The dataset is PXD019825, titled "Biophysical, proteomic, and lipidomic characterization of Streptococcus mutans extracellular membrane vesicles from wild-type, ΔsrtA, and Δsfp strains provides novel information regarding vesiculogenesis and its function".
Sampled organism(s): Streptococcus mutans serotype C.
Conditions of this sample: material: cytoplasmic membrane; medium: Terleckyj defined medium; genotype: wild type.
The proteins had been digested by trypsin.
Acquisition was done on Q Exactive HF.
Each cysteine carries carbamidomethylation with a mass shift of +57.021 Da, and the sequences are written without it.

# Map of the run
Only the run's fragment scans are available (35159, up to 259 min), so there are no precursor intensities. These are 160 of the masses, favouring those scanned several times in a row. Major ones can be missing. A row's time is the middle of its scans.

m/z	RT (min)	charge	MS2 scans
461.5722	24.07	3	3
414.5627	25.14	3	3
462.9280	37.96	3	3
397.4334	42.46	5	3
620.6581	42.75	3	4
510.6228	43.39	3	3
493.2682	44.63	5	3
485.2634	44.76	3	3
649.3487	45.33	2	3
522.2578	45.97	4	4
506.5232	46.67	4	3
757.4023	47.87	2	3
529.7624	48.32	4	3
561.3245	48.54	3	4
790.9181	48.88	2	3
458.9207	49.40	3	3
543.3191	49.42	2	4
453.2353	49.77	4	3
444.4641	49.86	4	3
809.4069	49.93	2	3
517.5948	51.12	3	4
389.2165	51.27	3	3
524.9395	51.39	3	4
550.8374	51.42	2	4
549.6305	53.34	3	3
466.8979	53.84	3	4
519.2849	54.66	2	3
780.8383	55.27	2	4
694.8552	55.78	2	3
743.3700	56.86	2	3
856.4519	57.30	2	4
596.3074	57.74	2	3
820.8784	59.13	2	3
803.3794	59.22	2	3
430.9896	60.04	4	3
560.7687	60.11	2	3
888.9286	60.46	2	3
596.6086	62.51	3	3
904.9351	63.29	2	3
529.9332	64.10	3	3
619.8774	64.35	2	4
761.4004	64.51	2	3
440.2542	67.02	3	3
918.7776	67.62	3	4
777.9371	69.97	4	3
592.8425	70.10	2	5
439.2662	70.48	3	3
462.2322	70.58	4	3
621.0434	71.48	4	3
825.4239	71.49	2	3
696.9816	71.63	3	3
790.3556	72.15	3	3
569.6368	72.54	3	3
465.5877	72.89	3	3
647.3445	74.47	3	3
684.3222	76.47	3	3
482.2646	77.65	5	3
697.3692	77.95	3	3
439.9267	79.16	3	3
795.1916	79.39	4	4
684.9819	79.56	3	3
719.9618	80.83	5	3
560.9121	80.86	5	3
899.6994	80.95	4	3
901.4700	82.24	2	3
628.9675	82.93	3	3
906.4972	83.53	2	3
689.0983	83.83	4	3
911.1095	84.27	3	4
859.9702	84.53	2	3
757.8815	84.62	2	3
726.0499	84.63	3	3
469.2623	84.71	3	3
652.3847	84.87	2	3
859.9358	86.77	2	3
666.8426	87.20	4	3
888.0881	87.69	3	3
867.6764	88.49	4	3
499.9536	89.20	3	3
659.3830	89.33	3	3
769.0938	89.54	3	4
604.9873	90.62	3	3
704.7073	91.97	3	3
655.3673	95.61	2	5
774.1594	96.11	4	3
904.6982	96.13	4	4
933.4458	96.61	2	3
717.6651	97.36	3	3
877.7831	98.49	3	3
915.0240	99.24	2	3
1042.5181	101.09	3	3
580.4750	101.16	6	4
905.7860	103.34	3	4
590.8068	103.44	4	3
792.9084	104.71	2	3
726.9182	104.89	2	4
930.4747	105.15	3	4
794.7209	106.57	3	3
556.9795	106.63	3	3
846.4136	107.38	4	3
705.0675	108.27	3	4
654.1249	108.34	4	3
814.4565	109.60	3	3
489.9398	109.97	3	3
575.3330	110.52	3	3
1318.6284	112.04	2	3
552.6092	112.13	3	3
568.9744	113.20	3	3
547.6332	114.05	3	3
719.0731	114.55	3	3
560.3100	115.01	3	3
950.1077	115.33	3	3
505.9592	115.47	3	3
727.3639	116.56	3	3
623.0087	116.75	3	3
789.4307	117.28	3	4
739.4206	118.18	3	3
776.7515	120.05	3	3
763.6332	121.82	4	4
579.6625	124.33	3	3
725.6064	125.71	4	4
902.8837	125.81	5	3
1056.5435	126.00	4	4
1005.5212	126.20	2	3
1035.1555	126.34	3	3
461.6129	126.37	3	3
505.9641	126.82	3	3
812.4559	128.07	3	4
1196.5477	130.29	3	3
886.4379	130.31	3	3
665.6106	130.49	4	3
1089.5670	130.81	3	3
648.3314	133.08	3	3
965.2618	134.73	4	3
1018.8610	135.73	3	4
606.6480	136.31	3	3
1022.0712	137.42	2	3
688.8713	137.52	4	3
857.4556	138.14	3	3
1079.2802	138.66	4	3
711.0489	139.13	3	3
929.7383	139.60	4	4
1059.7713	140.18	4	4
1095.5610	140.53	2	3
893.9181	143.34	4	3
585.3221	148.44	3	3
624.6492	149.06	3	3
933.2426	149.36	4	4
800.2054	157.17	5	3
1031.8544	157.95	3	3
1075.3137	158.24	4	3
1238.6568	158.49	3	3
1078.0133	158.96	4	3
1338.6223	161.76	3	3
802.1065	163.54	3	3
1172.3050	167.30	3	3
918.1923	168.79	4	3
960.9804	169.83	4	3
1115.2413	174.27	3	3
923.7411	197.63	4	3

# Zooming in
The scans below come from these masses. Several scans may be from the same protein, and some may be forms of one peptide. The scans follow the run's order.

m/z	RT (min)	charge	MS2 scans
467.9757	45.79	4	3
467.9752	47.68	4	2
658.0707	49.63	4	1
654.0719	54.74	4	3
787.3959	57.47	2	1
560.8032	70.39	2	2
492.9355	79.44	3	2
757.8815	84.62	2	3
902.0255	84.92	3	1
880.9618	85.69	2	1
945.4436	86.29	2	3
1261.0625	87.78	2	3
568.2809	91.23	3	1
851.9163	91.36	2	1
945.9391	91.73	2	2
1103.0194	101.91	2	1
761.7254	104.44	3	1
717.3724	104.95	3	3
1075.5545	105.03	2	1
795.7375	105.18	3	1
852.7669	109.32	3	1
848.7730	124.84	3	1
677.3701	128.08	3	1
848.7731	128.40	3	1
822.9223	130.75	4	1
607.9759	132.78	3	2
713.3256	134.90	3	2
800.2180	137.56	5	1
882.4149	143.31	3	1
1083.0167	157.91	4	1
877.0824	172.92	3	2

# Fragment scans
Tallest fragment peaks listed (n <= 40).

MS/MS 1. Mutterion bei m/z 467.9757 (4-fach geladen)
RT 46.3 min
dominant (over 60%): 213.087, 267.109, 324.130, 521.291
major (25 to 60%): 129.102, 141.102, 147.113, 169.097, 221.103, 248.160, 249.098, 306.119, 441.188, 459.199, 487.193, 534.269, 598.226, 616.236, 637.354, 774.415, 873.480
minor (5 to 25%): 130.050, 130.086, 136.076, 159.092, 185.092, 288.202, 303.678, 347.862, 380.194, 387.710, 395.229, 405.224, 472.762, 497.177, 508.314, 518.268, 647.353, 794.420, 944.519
Sequences that fit:
- EHGYEPDPAVHEIFTK, 0.99
Source protein: Formate acetyltransferase (pfl, Q59934)
Assignments: 129.102: y1-H2O | 130.086: y1-NH3 | 136.076: immonium Y | 141.102: int. PA-CO | 147.113: y1 | 169.097: int. PA | 185.092: int. PD-CO | 213.087: int. PD | 248.160: y2 | 249.098: b2-H2O | 267.109: b2 | 306.119: b3-H2O | 324.130: b3 | 347.862: y9(3+) | 380.194: int. HEI | 387.710: y6(2+) | 395.229: y3 | 405.224: int. PAVH | 459.199: a4 | 472.762: y8(2+) | 487.193: b4 | 508.314: y4 | 521.291: y9(2+) | 534.269: int. PAVHE | 598.226: b5-H2O | 616.236: b5 | 637.354: y5 | 647.353: int. PAVHEI | 774.415: y6 | 873.480: y7 | 944.519: y8

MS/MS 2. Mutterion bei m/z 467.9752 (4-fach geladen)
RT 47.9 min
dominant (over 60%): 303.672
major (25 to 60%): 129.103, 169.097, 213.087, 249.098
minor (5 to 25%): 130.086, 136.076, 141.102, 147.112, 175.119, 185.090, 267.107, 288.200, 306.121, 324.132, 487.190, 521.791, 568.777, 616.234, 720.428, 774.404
Same precursor as scan 1, but 2 min later. Shared peaks include scan 1's b2, b3, b4, b5, y1 and y6.
Sequences that fit:
- EHGYEPDPAVHEIFTK, 0.90
Source protein: Formate acetyltransferase (pfl, Q59934)
Assignments: 129.103: y1-H2O | 130.086: y1-NH3 | 136.076: immonium Y | 147.112: y1 | 249.098: b2-H2O | 267.107: b2 | 306.121: b3-H2O | 324.132: b3 | 487.190: b4 | 616.234: b5 | 774.404: y6

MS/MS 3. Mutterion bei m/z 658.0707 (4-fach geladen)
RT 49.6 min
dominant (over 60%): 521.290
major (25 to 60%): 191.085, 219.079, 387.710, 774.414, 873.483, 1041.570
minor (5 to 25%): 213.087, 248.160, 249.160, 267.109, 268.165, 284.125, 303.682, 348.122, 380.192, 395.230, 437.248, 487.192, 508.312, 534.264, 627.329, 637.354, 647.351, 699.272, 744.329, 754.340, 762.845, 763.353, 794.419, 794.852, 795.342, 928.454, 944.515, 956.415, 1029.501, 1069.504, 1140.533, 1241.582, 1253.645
Relative to scan 1, this peptide measures about 760.38 Da heavier. Shared peaks include that scan's y3, y4, y5, y6, y6(2+), y7, y8 and y9(2+).
Sequences that fit:
- M(ox)AETALKEHGYEPDPAVHEIFTK, 0.99
Source protein: Formate acetyltransferase (pfl, Q59934)
Assignments: 191.085: a2 | 213.087: int. PD | 219.079: b2 | 248.160: y2 | 267.109: int. EH | 268.165: int. PAV | 284.125: b3-CH4SO | 348.122: b3 | 380.192: int. HEI | 387.710: y6(2+) | 395.230: y3 | 437.248: y7(2+) | 487.192: int. EHGY | 508.312: y4 | 521.290: y9(2+) | 534.264: int. PAVHE | 627.329: y11(2+) | 637.354: y5 | 647.351: int. PAVHEI | 774.414: y6 | 794.852: b14(2+) | 873.483: y7 | 944.515: y8 | 1041.570: y9 | 1253.645: y11

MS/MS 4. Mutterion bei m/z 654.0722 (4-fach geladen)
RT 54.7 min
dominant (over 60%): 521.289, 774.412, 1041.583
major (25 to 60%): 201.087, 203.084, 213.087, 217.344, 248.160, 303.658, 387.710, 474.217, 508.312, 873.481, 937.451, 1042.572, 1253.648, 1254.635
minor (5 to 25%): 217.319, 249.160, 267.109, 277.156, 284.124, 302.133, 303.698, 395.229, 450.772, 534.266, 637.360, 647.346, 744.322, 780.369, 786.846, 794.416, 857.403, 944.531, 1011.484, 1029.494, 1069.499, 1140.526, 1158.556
Compared with scan 3, the neutral mass is about 15.99 Da lighter. The peaks in common include that scan's y4, y5, y6, y6(2+), y7, y9, y9(2+) and y11. Shifted by that mass, divided by the ion's charge: that scan's b2 to 203.084, b14(2+) to 786.846.
Sequences that fit:
- MAETALKEHGYEPDPAVHEIFTK, 0.99
Source protein: Formate acetyltransferase (pfl, Q59934)
Assignments: 201.087: int. AE | 203.084: b2 | 213.087: int. PD | 248.160: y2 | 267.109: int. EH | 284.124: int. DPA | 302.133: int. AET | 387.710: y6(2+) | 395.229: y3 | 508.312: y4 | 521.289: y9(2+) | 534.266: int. PAVHE | 637.360: y5 | 647.346: int. PAVHEI | 774.412: y6 | 786.846: b14(2+) | 857.403: b8-NH3 | 873.481: y7 | 1011.484: b9 | 1041.583: y9 | 1253.648: y11

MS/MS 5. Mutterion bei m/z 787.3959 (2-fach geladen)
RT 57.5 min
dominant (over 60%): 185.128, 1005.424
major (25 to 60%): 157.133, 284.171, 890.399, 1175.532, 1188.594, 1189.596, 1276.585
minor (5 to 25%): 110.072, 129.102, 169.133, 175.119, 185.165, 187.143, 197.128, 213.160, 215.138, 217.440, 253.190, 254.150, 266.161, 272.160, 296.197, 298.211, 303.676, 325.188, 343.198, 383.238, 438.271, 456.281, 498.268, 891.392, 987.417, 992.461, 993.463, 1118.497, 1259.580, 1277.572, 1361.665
Sequences that fit:
- ALLTGLN(deam)GGYDDVHK, 0.99
Source protein: Formate acetyltransferase (pfl, Q59934)
Assignments: 110.072: immonium H | 129.102: y1-H2O | 157.133: a2 | 185.128: b2 | 187.143: int. LT-CO | 197.128: int. LT-H2O | 215.138: int. LT | 254.150: int. LTG-H2O | 266.161: y2-H2O | 272.160: int. LTG | 284.171: y2 | 298.211: b3 | 383.238: y3 | 438.271: b5-H2O | 456.281: b5 | 498.268: y4 | 890.399: y8 | 987.417: y9-H2O | 1005.424: y9 | 1175.532: y11 | 1276.585: y12

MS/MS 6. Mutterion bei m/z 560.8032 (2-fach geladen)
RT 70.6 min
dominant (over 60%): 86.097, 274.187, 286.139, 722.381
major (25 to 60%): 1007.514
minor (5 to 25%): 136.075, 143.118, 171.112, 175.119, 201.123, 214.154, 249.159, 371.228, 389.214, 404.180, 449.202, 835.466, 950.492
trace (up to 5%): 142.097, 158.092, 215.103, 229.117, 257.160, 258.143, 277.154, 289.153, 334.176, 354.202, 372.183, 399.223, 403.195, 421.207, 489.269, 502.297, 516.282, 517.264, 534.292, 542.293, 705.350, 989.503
Sequences that fit:
- LGDLYGLDVR, 0.99
Source protein: Formate acetyltransferase (pfl, Q59934)
Assignments: 86.097: immonium L/I | 136.075: immonium Y | 143.118: a2 | 158.092: y1-NH3 | 171.112: b2 | 175.119: y1 | 201.123: int. DL-CO | 215.103: int. DV | 229.117: int. DL | 249.159: int. LY-CO | 257.160: y2-NH3 | 258.143: a3 | 274.187: y2 | 277.154: int. LY | 286.139: b3 | 334.176: int. LYG | 371.228: a4 | 372.183: y3-NH3 | 389.214: y3 | 399.223: b4 | 449.202: int. GDLY | 502.297: y4 | 542.293: y5-NH3 | 705.350: y6-NH3 | 722.381: y6 | 835.466: y7 | 950.492: y8 | 989.503: y9-H2O | 1007.514: y9

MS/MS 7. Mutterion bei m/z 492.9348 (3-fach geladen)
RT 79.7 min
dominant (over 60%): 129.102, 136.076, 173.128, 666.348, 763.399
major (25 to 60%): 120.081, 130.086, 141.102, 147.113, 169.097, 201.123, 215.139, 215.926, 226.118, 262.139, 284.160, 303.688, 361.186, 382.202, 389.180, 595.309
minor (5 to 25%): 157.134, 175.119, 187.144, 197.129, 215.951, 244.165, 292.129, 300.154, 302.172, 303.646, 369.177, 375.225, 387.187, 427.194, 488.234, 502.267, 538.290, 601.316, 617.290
Sequences that fit:
- ITSIADIPAGYIDK, 0.99
Source protein: Formate acetyltransferase (pfl, Q59934)
Assignments: 129.102: y1-H2O | 130.086: y1-NH3 | 136.076: immonium Y | 141.102: int. PA-CO | 147.113: y1 | 169.097: int. PA | 173.128: int. SI-CO | 187.144: a2 | 197.129: b2-H2O | 201.123: int. SI | 215.139: b2 | 226.118: int. PAG | 262.139: y2 | 284.160: b3-H2O | 292.129: int. AGY | 300.154: int. IAD | 302.172: b3 | 375.225: y3 | 382.202: y7(2+) | 387.187: int. SIAD | 389.180: int. PAGY | 502.267: int. PAGYI | 538.290: y4 | 595.309: y5 | 601.316: b6 | 617.290: int. PAGYID | 666.348: y6 | 763.399: y7

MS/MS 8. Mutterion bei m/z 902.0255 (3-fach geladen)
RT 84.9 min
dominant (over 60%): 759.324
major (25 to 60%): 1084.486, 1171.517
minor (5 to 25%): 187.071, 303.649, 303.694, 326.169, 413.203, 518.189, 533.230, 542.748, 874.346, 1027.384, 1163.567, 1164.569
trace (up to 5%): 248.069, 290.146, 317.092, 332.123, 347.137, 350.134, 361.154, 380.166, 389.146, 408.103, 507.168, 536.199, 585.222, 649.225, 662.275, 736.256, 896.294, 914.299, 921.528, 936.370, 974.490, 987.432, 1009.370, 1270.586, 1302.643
Sequences that fit:
- EGYGEMSCISCCVSPLDPENEDR, 0.99
Source protein: Formate acetyltransferase (pfl, Q59934)
Assignments: 187.071: b2 | 248.069: int. SC | 290.146: y2 | 326.169: int. PLD | 332.123: b3-H2O | 347.137: int. CVS | 350.134: b3 | 361.154: int. SCI | 380.166: y6(2+) | 389.146: b4-H2O | 408.103: int. SCC | 413.203: int. SPLD | 507.168: int. SCCV | 518.189: b5-H2O | 533.230: y4 | 536.199: b5 | 542.748: y9(2+) | 649.225: b6-H2O | 662.275: y5 | 736.256: b7-H2O | 759.324: y6 | 874.346: y7 | 896.294: b8-H2O | 914.299: b8 | 987.432: y8 | 1009.370: b9-H2O | 1027.384: b9 | 1084.486: y9 | 1171.517: y10 | 1270.586: y11

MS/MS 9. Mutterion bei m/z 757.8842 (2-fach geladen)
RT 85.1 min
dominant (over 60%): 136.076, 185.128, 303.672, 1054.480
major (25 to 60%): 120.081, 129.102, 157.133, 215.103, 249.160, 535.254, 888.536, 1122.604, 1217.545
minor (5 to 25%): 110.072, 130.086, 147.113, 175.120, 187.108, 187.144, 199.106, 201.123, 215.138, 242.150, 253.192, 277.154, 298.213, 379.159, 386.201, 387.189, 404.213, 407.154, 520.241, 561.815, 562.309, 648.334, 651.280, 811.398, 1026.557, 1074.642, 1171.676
Sequences that fit:
- LALYGADYLMQEK, 0.99
Source protein: Formate acetyltransferase (pfl, Q59934)
Assignments: 129.102: y1-H2O | 130.086: y1-NH3 | 136.076: immonium Y | 147.113: y1 | 157.133: a2 | 185.128: b2 | 249.160: int. LY-CO | 277.154: int. LY | 298.213: b3 | 386.201: y3-H2O | 387.189: y3-NH3 | 404.213: y3 | 407.154: int. YGAD | 535.254: y4 | 648.334: y5 | 811.398: y6 | 1054.480: y9 | 1217.545: y10

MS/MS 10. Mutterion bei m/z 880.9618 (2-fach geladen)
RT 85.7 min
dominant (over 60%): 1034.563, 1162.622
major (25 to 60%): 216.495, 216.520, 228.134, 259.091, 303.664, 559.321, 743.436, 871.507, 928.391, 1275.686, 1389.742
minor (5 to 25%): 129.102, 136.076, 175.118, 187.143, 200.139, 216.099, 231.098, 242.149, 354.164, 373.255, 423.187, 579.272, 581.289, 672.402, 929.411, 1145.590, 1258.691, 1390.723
Sequences that fit:
- EEINLQYQALGEVVR, 0.99
Source protein: Formate acetyltransferase (pfl, Q59934)
Assignments: 136.076: immonium Y | 175.118: y1 | 200.139: int. IN-CO | 228.134: int. IN | 231.098: a2 | 242.149: int. LQ | 259.091: b2 | 354.164: b3-H2O | 373.255: y3 | 559.321: y5 | 581.289: b5-H2O | 672.402: y6 | 743.436: y7 | 871.507: y8 | 1034.563: y9 | 1145.590: y10-NH3 | 1162.622: y10 | 1258.691: y11-NH3 | 1275.686: y11 | 1389.742: y12

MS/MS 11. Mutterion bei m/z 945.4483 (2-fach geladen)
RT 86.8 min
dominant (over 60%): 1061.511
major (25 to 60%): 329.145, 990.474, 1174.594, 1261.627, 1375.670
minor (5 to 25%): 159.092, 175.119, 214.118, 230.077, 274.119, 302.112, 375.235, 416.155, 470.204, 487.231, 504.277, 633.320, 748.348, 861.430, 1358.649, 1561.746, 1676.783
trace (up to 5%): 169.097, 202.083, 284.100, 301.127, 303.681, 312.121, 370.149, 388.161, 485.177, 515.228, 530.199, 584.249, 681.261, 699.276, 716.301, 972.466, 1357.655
Sequences that fit:
- VNDWNSIAEIDEESIR, 0.99
Source protein: Formate acetyltransferase (pfl, Q59934)
Assignments: 159.092: immonium W | 175.119: y1 | 202.083: int. NS | 214.118: b2 | 230.077: int. ND | 274.119: int. DW-CO | 301.127: int. WN | 302.112: int. DW | 312.121: b3-NH3 | 329.145: b3 | 370.149: int. WNS-H2O | 375.235: y3 | 388.161: int. WNS | 416.155: int. NDW | 487.231: y8-NH3(2+) | 504.277: y4 | 515.228: b4 | 530.199: int. NDWN | 633.320: y5 | 699.276: b6-NH3 | 716.301: b6 | 748.348: y6 | 861.430: y7 | 972.466: y8-H2O | 990.474: y8 | 1061.511: y9 | 1174.594: y10 | 1261.627: y11 | 1357.655: y12-H2O | 1358.649: y12-NH3 | 1375.670: y12 | 1561.746: y13 | 1676.783: y14

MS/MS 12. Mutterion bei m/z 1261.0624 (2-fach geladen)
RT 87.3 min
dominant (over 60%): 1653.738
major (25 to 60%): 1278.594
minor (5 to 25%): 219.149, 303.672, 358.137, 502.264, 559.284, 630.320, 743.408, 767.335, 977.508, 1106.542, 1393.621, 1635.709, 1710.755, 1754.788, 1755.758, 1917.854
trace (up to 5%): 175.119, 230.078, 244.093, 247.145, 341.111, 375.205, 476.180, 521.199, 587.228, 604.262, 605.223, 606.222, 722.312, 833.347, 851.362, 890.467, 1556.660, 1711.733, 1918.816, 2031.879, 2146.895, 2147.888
Sequences that fit:
- FVQDNYTPYDGDESFLAGPTER, 0.99
Source protein: Formate acetyltransferase (pfl, Q59934)
Assignments: 175.119: y1 | 219.149: a2 | 230.078: int. DN | 244.093: int. QD | 247.145: b2 | 358.137: int. QDN | 375.205: b3 | 502.264: y4 | 521.199: int. QDNY | 559.284: y5 | 604.262: b5 | 630.320: y6 | 743.408: y7 | 767.335: b6 | 851.362: b7-NH3 | 890.467: y8 | 977.508: y9 | 1106.542: y10 | 1278.594: y12 | 1393.621: y13 | 1556.660: y14 | 1635.709: y15-H2O | 1653.738: y15 | 1754.788: y16 | 1917.854: y17 | 2031.879: y18 | 2146.895: y19 | 2147.888: y19 isotope

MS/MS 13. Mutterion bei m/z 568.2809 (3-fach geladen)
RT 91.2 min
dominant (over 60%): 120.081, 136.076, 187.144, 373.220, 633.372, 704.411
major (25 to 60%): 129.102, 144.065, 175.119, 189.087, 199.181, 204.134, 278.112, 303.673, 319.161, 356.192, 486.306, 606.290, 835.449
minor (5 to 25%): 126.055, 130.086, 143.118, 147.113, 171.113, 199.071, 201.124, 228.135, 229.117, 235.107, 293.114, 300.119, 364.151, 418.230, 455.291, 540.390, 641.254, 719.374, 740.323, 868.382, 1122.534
Sequences that fit:
- YNYEAVQMAFLPTR, 0.99
Source protein: Formate acetyltransferase (pfl, Q59934)
Assignments: 120.081: immonium F | 136.076: immonium Y | 143.118: int. AV-CO | 171.113: int. AV | 175.119: y1 | 228.135: int. VQ | 278.112: b2 | 293.114: int. YE | 356.192: y3-NH3 | 364.151: int. YEA | 373.220: y3 | 418.230: y7(2+) | 486.306: y4 | 633.372: y5 | 641.254: b5 | 704.411: y6 | 740.323: b6 | 835.449: y7 | 868.382: b7

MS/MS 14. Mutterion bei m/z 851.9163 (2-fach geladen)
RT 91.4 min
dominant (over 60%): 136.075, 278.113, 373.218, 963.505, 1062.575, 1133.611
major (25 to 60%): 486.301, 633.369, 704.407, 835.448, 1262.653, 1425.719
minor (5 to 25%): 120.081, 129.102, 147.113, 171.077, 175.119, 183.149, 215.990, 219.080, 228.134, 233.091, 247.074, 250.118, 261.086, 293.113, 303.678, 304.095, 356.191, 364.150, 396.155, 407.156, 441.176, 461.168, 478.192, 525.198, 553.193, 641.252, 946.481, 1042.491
Same neutral mass as scan 13, in a different charge state and at about the same time. Shared peaks include that scan's b2, b5, y1, y3, y4, y5, y6 and y7.
Sequences that fit:
- YNYEAVQMAFLPTR, 0.99
Source protein: Formate acetyltransferase (pfl, Q59934)
Assignments: 120.081: immonium F | 136.075: immonium Y | 175.119: y1 | 228.134: int. VQ | 250.118: a2 | 261.086: b2-NH3 | 278.113: b2 | 293.113: int. YE | 356.191: y3-NH3 | 364.150: int. YEA | 373.218: y3 | 407.156: int. NYE | 441.176: b3 | 478.192: int. NYEA | 486.301: y4 | 553.193: b4-NH3 | 633.369: y5 | 641.252: b5 | 704.407: y6 | 835.448: y7 | 946.481: y8-NH3 | 963.505: y8 | 1062.575: y9 | 1133.611: y10 | 1262.653: y11 | 1425.719: y12

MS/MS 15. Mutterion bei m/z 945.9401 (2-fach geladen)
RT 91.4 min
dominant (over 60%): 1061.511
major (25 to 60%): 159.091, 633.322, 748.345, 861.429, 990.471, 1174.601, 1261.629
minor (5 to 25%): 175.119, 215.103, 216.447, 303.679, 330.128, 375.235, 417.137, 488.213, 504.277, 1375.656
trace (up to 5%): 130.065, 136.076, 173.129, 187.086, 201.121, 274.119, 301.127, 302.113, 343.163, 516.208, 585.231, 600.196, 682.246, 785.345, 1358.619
Against scan 11, this peptide measures about 0.98 Da heavier. Recurring here: that scan's y5, y6, y7, y8, y9, y10, y11 and y12. Moved by the same mass: scan 11's b2 to 215.103, b3 to 330.128, b4 to 516.208.
Sequences that fit:
- VN(deam)DWNSIAEIDEESIR, 0.98
Source protein: Formate acetyltransferase (pfl, Q59934)
Assignments: 159.091: immonium W | 173.129: int. SI-CO | 175.119: y1 | 201.121: int. SI | 215.103: b2 | 274.119: int. DW-CO | 301.127: int. WN | 302.113: int. DW | 330.128: b3 | 375.235: y3 | 417.137: int. N(deam)DW | 488.213: a4 | 504.277: y4 | 516.208: b4 | 633.322: y5 | 748.345: y6 | 861.429: y7 | 990.471: y8 | 1061.511: y9 | 1174.601: y10 | 1261.629: y11 | 1375.656: y12

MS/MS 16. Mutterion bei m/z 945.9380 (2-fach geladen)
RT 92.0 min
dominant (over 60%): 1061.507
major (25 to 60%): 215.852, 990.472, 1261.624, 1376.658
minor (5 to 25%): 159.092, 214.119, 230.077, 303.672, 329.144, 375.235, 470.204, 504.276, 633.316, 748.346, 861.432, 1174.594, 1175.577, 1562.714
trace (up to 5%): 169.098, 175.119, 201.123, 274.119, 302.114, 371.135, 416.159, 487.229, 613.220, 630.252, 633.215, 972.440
The same precursor as scan 15. A modification may sit on another residue here, which would move the fragments between the two sites. Shared peaks include scan 15's y4, y5, y6, y7, y8, y9, y10 and y11.
Sequences that fit:
- VNDWN(deam)SIAEIDEESIR, 0.99
Source protein: Formate acetyltransferase (pfl, Q59934)
Assignments: 159.092: immonium W | 175.119: y1 | 201.123: int. SI | 214.119: b2 | 230.077: int. ND | 274.119: int. DW-CO | 302.114: int. DW | 329.144: b3 | 375.235: y3 | 416.159: int. NDW | 487.229: y8-NH3(2+) | 504.276: y4 | 613.220: b5-NH3 | 630.252: b5 | 633.316: y5 | 748.346: y6 | 861.432: y7 | 990.472: y8 | 1061.507: y9 | 1174.594: y10 | 1261.624: y11 | 1376.658: y12 | 1562.714: y13

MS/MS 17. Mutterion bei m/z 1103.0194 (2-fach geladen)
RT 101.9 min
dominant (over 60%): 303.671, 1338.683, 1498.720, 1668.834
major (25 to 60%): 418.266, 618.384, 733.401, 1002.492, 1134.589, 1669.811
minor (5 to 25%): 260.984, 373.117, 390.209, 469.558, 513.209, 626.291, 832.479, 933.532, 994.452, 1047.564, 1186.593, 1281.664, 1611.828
Sequences that fit:
- ANM(ox)GFGICGFSNTVDSLSAIK, 0.99
Source protein: Formate acetyltransferase (pfl, Q59934)
Assignments: 373.117: b4-NH3 | 418.266: y4 | 618.384: y6 | 733.401: y7 | 832.479: y8 | 933.532: y9 | 1047.564: y10 | 1134.589: y11 | 1281.664: y12 | 1338.683: y13 | 1498.720: y14 | 1611.828: y15 | 1668.834: y16

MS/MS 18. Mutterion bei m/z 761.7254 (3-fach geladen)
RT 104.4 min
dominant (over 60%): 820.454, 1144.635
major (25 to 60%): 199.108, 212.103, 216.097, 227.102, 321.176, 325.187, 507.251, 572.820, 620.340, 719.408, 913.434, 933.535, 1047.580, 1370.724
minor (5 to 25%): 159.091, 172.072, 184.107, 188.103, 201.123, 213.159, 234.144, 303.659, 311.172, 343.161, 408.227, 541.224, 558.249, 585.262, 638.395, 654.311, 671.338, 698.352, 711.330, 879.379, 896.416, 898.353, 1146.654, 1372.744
Sequences that fit:
- NTLDNIGNAPEPNLTVLWSSK, 0.99
Source protein: Formate acetyltransferase (pfl, Q59934)
Assignments: 159.091: immonium W | 172.072: int. GN | 184.107: int. PN-CO | 188.103: a2 | 199.108: int. PE-CO | 201.123: int. TV | 212.103: int. PN | 213.159: int. VL | 216.097: b2 | 227.102: int. PE | 234.144: y2 | 311.172: b3-H2O | 321.176: y3 | 325.187: int. PNL | 343.161: int. LDN | 507.251: y4 | 541.224: b5-NH3 | 558.249: b5 | 572.820: y10(2+) | 620.340: y5 | 654.311: b6-NH3 | 671.338: b6 | 711.330: b7-NH3 | 719.408: y6 | 820.454: y7 | 896.416: b9-NH3 | 913.434: b9 | 933.535: y8 | 1047.580: y9 | 1144.635: y10 | 1370.724: y12

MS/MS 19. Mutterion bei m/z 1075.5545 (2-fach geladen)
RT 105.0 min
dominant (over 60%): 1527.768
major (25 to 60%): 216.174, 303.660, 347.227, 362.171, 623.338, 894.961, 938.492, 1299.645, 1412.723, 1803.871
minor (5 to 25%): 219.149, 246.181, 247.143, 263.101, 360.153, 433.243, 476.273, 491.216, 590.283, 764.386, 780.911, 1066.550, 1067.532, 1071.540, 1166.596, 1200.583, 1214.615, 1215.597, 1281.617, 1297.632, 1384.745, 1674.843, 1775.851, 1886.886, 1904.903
Sequences that fit:
- VFDVEPIRDEVLDFETVK, 0.99
Source protein: Formate acetyltransferase (pfl, Q59934)
Assignments: 219.149: a2 | 246.181: y2 | 247.143: b2 | 263.101: int. FD | 347.227: y3 | 362.171: b3 | 476.273: y4 | 590.283: b5 | 623.338: y5 | 764.386: b13(2+) | 780.911: y13(2+) | 894.961: y15(2+) | 938.492: b8-H2O | 1066.550: precursor-H2O(2+) | 1071.540: b9 | 1200.583: b10 | 1299.645: b11 | 1384.745: a12 | 1412.723: b12 | 1527.768: b13 | 1674.843: b14 | 1803.871: b15 | 1886.886: b16-H2O | 1904.903: b16

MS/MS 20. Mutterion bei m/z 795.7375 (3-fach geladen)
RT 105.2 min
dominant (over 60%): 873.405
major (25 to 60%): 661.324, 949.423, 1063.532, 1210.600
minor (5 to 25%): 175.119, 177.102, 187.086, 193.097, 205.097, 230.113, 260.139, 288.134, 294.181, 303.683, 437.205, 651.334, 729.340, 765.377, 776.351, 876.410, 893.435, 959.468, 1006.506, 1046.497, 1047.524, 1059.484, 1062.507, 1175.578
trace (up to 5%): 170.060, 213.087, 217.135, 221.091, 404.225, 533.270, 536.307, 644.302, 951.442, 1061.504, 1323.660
Sequences that fit:
- GYIDKENELIFGIQNDELFK, 0.99
Source protein: Formate acetyltransferase (pfl, Q59934)
Assignments: 177.102: int. FG-CO | 193.097: a2 | 205.097: int. FG | 221.091: b2 | 260.139: y4-NH3(2+) | 294.181: y2 | 536.307: y4 | 651.334: y5 | 765.377: y6 | 876.410: y7-NH3 | 893.435: y7 | 949.423: b8 | 1006.506: y8 | 1046.497: b18(2+) | 1062.507: b9 | 1063.532: y9 | 1175.578: b10 | 1210.600: y10

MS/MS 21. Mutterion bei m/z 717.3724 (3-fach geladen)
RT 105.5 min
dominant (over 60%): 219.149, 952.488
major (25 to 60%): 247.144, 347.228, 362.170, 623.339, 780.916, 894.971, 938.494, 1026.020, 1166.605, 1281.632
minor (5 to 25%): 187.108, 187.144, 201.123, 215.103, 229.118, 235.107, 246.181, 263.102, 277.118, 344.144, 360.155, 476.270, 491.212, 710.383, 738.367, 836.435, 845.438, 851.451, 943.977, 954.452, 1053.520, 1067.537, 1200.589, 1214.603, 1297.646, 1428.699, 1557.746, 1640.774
Same neutral mass as scan 19, at another charge and at about the same time. Recurring here: that scan's b3, b10, y2, y3, y4, y5, y13(2+) and y15(2+).
Sequences that fit:
- VFDVEPIRDEVLDFETVK, 0.99
Source protein: Formate acetyltransferase (pfl, Q59934)
Assignments: 187.108: int. DV-CO | 201.123: int. TV | 215.103: int. DV | 219.149: a2 | 229.118: int. VE | 235.107: int. FD-CO | 246.181: y2 | 247.144: b2 | 263.102: int. FD | 277.118: int. FE | 344.144: int. DVE | 347.228: y3 | 362.170: b3 | 476.270: y4 | 491.212: int. FDVE | 623.339: y5 | 710.383: int. PIRDEV | 738.367: y6 | 780.916: y13(2+) | 836.435: y14-H2O(2+) | 845.438: y14(2+) | 851.451: y7 | 894.971: y15(2+) | 952.488: y16(2+) | 1026.020: y17(2+) | 1200.589: b10

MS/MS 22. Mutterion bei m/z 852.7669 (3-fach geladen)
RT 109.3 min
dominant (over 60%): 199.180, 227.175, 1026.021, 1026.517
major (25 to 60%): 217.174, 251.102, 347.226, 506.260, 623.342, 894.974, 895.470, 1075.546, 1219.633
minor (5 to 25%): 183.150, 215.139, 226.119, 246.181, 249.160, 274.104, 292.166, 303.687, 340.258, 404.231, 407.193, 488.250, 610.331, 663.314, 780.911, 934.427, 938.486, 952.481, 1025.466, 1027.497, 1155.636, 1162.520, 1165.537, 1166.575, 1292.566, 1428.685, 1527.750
Relative to scan 21, the neutral mass is about 406.18 Da heavier. The peaks in common include scan 21's y2, y3, y5, y13(2+), y15(2+), y16(2+) and y17(2+).
Sequences that fit:
- DYKVFDVEPIRDEVLDFETVK, 0.90
Source protein: Formate acetyltransferase (pfl, Q59934)
Assignments: 246.181: y2 | 251.102: a2 | 347.226: y3 | 407.193: b3 | 488.250: b4-H2O | 506.260: b4 | 623.342: y5 | 780.911: y13(2+) | 894.974: y15(2+) | 895.470: y15(2+) isotope | 952.481: y16(2+) | 1026.021: y17(2+) | 1026.517: y17(2+) isotope | 1075.546: y18(2+)

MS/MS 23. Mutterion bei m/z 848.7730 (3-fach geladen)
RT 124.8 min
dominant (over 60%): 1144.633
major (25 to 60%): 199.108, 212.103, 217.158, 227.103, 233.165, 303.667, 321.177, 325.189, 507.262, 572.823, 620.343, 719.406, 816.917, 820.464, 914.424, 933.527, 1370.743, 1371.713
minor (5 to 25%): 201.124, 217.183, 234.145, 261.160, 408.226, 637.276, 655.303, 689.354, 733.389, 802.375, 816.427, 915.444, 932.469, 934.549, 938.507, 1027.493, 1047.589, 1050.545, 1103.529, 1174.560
Relative to scan 18, the neutral mass is about 261.14 Da heavier. Recurring here: that scan's y5, y6, y7, y8, y9, y10, y10(2+) and y12. Moved by the same mass: scan 18's b6 to 932.469 (b8 here), b9 to 1174.560 (b11 here).
Sequences that fit:
- FLN(deam)TLDNIGNAPEPNLTVLWSSK, 0.55
- FLNTLDN(deam)IGNAPEPNLTVLWSSK, 0.30
- FLNTLDNIGN(deam)APEPNLTVLWSSK, 0.05
Too few site-determining ions to place the modification firmly.
Source protein: Formate acetyltransferase (pfl, Q59934)
Assignments, taking the likeliest candidate: 199.108: int. PE-CO | 201.124: int. TV | 212.103: int. PN | 227.103: int. PE | 233.165: a2 | 234.145: y2 | 261.160: b2 | 321.177: y3 | 325.189: int. PNL | 507.262: y4 | 572.823: y10(2+) | 620.343: y5 | 719.406: y6 | 802.375: b7-NH3 | 820.464: y7 | 915.444: b8-NH3 | 932.469: b8 | 933.527: y8 | 1047.589: y9 | 1103.529: b10 | 1144.633: y10 | 1174.560: b11 | 1370.743: y12

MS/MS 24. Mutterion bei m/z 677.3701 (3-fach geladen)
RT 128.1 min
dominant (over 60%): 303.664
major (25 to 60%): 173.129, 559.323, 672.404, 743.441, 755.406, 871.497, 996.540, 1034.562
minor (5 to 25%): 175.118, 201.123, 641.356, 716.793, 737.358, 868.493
Against scan 10, this peptide measures about 269.18 Da heavier. Recurring here: that scan's y1, y5, y6, y7, y8 and y9.
Sequences that fit:
- LREEINLQYQALGEVVR, 0.99
Source protein: Formate acetyltransferase (pfl, Q59934)
Assignments: 175.118: y1 | 559.323: y5 | 641.356: b5 | 672.404: y6 | 743.441: y7 | 755.406: b6 | 868.493: b7 | 871.497: y8 | 996.540: b8 | 1034.562: y9

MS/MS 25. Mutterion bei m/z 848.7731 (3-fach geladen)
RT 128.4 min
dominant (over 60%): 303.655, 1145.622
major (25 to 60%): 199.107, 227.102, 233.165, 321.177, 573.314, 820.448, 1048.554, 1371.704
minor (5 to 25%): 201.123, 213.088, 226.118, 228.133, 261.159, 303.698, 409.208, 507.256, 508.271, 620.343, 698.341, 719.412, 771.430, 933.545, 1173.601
Against scan 18, this peptide measures about 261.14 Da heavier. The peaks in common include scan 18's y3, y4, y5, y6, y7 and y8.
Sequences that fit:
- FLNTLDNIGNAPEPN(deam)LTVLWSSK, 0.90
Source protein: Formate acetyltransferase (pfl, Q59934)
Assignments: 199.107: int. PE-CO | 201.123: int. TV | 213.088: int. PN(deam) | 227.102: int. PE | 228.133: int. LN | 233.165: a2 | 261.159: b2 | 321.177: y3 | 507.256: y4 | 573.314: y10(2+) | 620.343: y5 | 719.412: y6 | 820.448: y7 | 933.545: y8 | 1048.554: y9 | 1145.622: y10 | 1173.601: b11 | 1371.704: y12

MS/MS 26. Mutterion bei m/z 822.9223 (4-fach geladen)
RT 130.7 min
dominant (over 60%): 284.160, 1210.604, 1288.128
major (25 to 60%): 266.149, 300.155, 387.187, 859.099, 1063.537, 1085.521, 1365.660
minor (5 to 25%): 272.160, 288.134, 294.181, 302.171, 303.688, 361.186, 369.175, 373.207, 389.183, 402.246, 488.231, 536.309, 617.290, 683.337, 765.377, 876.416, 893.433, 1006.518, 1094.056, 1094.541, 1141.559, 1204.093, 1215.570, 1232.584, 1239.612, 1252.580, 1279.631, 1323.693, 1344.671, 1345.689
Compared with scan 20, the neutral mass is about 903.47 Da heavier. Recurring here: scan 20's y2, y4, y6, y7, y8, y9 and y10.
Sequences that fit:
- ITSIADIPAGYIDKENELIFGIQNDELFK plus a sodium ion in place of a proton (+21.982 Da), site not determined, 0.90
Source protein: Formate acetyltransferase (pfl, Q59934)
Assignments: 272.160: int. SIA | 284.160: b3-H2O | 294.181: y2 | 300.155: int. IAD | 302.171: b3 | 373.207: int. TSIA | 387.187: int. SIAD | 389.183: int. PAGY | 536.309: y4 | 617.290: int. PAGYID | 765.377: y6 | 859.099: y22(3+) | 876.416: y7-NH3 | 893.433: y7 | 1006.518: y8 | 1063.537: y9 | 1085.521: y18-NH3(2+) | 1094.056: y18(2+) | 1204.093: y20(2+) | 1210.604: y10 | 1239.612: y21(2+) | 1279.631: y22-NH3(2+) | 1288.128: y22(2+) | 1323.693: y11 | 1344.671: y23(2+)

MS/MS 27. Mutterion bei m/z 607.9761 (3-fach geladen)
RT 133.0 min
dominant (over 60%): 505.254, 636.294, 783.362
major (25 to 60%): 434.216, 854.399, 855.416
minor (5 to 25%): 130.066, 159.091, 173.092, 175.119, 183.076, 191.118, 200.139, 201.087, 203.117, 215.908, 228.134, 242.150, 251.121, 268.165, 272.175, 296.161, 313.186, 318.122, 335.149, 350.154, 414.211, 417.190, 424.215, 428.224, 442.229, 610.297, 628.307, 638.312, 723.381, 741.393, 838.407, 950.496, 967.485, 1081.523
Sequences that fit:
- EAIQWINIAFMAVCR, 0.99
Source protein: Formate acetyltransferase (pfl, Q59934)
Assignments: 159.091: immonium W | 173.092: a2 | 175.119: y1 | 183.076: b2-H2O | 200.139: int. IN-CO | 201.087: b2 | 228.134: int. IN | 242.150: int. IQ | 296.161: b3-H2O | 313.186: int. AIQ | 318.122: y2-NH3 | 335.149: y2 | 350.154: int. AFM | 414.211: int. WIN | 417.190: y3-NH3 | 424.215: b4-H2O | 434.216: y3 | 442.229: b4 | 505.254: y4 | 610.297: b5-H2O | 628.307: b5 | 636.294: y5 | 723.381: b6-H2O | 741.393: b6 | 783.362: y6 | 838.407: b7-NH3 | 854.399: y7 | 967.485: y8 | 1081.523: y9

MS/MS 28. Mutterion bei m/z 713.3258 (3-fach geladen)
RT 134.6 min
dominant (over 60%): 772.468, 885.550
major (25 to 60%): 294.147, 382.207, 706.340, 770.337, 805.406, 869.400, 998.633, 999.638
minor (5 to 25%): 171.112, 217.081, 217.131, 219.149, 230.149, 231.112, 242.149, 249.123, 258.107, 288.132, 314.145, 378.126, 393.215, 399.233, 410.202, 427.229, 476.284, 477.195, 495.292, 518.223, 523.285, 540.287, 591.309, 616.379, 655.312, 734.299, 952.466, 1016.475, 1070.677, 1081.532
Sequences that fit:
- GTFTESEIQEFVDDFVM(ox)K, 0.90
Source protein: Formate acetyltransferase (pfl, Q59934)
Assignments: 230.149: y2-CH4SO | 288.132: b3-H2O | 294.147: y2 | 378.126: int. DDF | 393.215: y3 | 476.284: y4-CH4SO | 477.195: int. FVDD | 518.223: b5-H2O | 540.287: y4 | 591.309: y5-CH4SO | 655.312: y5 | 706.340: y6-CH4SO | 734.299: b7-H2O | 770.337: y6 | 805.406: y7-CH4SO | 869.400: y7 | 1016.475: y8
Probably mixed in: LGANAILGVSIAVAR/2 at m/z 712.93, with 171.112: b2 | 242.149: b3 | 427.229: b5 | 616.379: y6 | 772.468: y8 | 885.550: y9 | 998.633: y10

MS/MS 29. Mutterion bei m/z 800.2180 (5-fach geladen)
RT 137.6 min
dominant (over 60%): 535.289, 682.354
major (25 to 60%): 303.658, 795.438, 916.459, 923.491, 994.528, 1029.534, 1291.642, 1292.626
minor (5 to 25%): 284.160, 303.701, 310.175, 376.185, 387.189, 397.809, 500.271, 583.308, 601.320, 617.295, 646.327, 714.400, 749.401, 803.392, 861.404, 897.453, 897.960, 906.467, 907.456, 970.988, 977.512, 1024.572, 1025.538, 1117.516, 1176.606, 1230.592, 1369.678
Sequences that fit:
- ITSIADIPAGYIDKENELIFGIQNDELFKLNFMPK, 0.60
- none of these, 0.40
Source protein: Formate acetyltransferase (pfl, Q59934), if the peptide is right
Assignments: 284.160: b3-H2O | 583.308: b6-H2O | 601.320: b6 | 617.295: int. PAGYID | 682.354: y11-H2O(2+) | 714.400: b7 | 749.401: y6 | 803.392: y13-H2O(2+) | 897.453: y15(2+) | 897.960: y15(2+) isotope | 907.456: b17-NH3(2+) | 970.988: y16(2+) | 1024.572: y8
Probably mixed in: KEEITDSLLFDLAQIFPQYK/3 at m/z 800.09, with 310.175: y2 | 387.189: b3 | 500.271: b4 | 535.289: y4 | 795.438: y6 | 916.459: b8 | 923.491: y7 | 994.528: y8 | 1176.606: b10 | 1291.642: b11

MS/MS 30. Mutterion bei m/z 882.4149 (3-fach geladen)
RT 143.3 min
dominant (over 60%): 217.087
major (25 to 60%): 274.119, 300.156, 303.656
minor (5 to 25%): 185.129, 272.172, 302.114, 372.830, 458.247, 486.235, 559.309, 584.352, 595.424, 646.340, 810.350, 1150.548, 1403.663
Sequences that fit:
- ALDWLTDTYVDAMNIIHYM(ox)TDK, 0.60
- none of these, 0.40
Source protein: Formate acetyltransferase (pfl, Q59934), if the peptide is right
Assignments: 185.129: b2 | 300.156: b3 | 486.235: b4 | 810.350: y6 | 1150.548: y9 | 1403.663: y12-CH4SO

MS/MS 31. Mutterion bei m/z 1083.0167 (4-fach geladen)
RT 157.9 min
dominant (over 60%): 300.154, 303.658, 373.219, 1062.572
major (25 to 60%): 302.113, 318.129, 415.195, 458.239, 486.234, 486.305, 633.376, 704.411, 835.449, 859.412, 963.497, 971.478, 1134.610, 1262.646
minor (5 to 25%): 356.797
Sequences that fit:
- ALDWLTDTYVDAMNIIHYM(ox)TDKYNYEAVQMAFLPTR, 0.50
- ALDWLTDTYVDAM(ox)NIIHYMTDKYNYEAVQMAFLPTR, 0.40
Too few site-determining ions to place the modification firmly.
Source protein: Formate acetyltransferase (pfl, Q59934)
Assignments, taking the likeliest candidate: 300.154: b3 | 302.113: int. DW | 318.129: int. TDT | 373.219: y3 | 415.195: int. LDW | 458.239: a4 | 486.234: b4 | 486.305: y4 | 633.376: y5 | 704.411: y6 | 835.449: y7 | 963.497: y8 | 1062.572: y9 | 1262.646: y11

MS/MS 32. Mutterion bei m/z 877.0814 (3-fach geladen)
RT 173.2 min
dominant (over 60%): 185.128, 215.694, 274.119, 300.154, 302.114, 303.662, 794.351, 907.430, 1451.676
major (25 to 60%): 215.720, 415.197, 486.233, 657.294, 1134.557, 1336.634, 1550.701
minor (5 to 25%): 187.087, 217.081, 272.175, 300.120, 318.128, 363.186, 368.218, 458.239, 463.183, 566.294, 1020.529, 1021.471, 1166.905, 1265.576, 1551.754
Sequences that fit:
- ALDWLTDTYVDAMNIIHYMTDK, 0.99
Source protein: Formate acetyltransferase (pfl, Q59934)
Assignments: 185.128: b2 | 217.081: int. TD | 274.119: int. DW-CO | 300.120: int. TDT-H2O | 300.154: b3 | 302.114: int. DW | 318.128: int. TDT | 363.186: y3 | 415.197: int. LDW | 458.239: a4 | 486.233: b4 | 657.294: y5 | 794.351: y6 | 907.430: y7 | 1020.529: y8 | 1134.557: y9 | 1336.634: y11 | 1451.676: y12

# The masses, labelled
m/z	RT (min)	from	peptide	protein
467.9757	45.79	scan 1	EHGYEPDPAVHEIFTK	pfl
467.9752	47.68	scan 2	EHGYEPDPAVHEIFTK	pfl
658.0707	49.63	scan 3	M(ox)AETALKEHGYEPDPAVHEIFTK	pfl
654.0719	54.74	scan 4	MAETALKEHGYEPDPAVHEIFTK	pfl
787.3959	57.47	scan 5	ALLTGLN(deam)GGYDDVHK	pfl
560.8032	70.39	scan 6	LGDLYGLDVR	pfl
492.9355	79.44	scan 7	ITSIADIPAGYIDK	pfl
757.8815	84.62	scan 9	LALYGADYLMQEK	pfl
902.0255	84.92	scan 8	EGYGEMSCISCCVSPLDPENEDR	pfl
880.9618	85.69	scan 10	EEINLQYQALGEVVR	pfl
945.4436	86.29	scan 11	VNDWNSIAEIDEESIR	pfl
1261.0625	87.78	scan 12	FVQDNYTPYDGDESFLAGPTER	pfl
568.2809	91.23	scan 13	YNYEAVQMAFLPTR	pfl
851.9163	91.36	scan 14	YNYEAVQMAFLPTR	pfl
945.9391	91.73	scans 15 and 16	VNDWN(deam)SIAEIDEESIR	pfl
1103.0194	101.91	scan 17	ANM(ox)GFGICGFSNTVDSLSAIK	pfl
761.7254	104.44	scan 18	NTLDNIGNAPEPNLTVLWSSK	pfl
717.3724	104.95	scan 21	VFDVEPIRDEVLDFETVK	pfl
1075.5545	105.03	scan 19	VFDVEPIRDEVLDFETVK	pfl
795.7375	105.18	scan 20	GYIDKENELIFGIQNDELFK	pfl
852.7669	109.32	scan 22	DYKVFDVEPIRDEVLDFETVK	pfl
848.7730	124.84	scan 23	FLN(deam)TLDNIGNAPEPNLTVLWSSK (site uncertain)	pfl
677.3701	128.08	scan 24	LREEINLQYQALGEVVR	pfl
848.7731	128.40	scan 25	FLNTLDNIGNAPEPN(deam)LTVLWSSK	pfl
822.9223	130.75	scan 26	ITSIADIPAGYIDKENELIFGIQNDELFK, carrying a sodium ion in place of a proton (+21.982 Da) at an undetermined site	pfl
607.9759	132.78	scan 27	EAIQWINIAFMAVCR	pfl
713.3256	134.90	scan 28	GTFTESEIQEFVDDFVM(ox)K	pfl
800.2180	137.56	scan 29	ITSIADIPAGYIDKENELIFGIQNDELFKLNFMPK (uncertain)	pfl, if the peptide is right
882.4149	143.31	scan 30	ALDWLTDTYVDAMNIIHYM(ox)TDK (uncertain)	pfl, if the peptide is right
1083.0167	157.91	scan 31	ALDWLTDTYVDAMNIIHYM(ox)TDKYNYEAVQMAFLPTR (site uncertain)	pfl
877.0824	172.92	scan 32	ALDWLTDTYVDAMNIIHYMTDK	pfl

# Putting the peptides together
- Scans 1, 2, 3, 4, 5, 6, 7, 8, 9, 10, 11, 12, 13, 14, 15, 16, 17, 18, 19, 20, 21, 22, 23, 24, 25, 26, 27, 28, 31 and 32: 23 peptides of Formate acetyltransferase (pfl, Q59934). These scans cover residues 32-53, 79-107, 118-140, 185-240, 248-262, 289-306, 351-373, 403-425, 441-476, 482-517 and 520-540 of its 775 residues. Scans 29 and 30 may belong here too.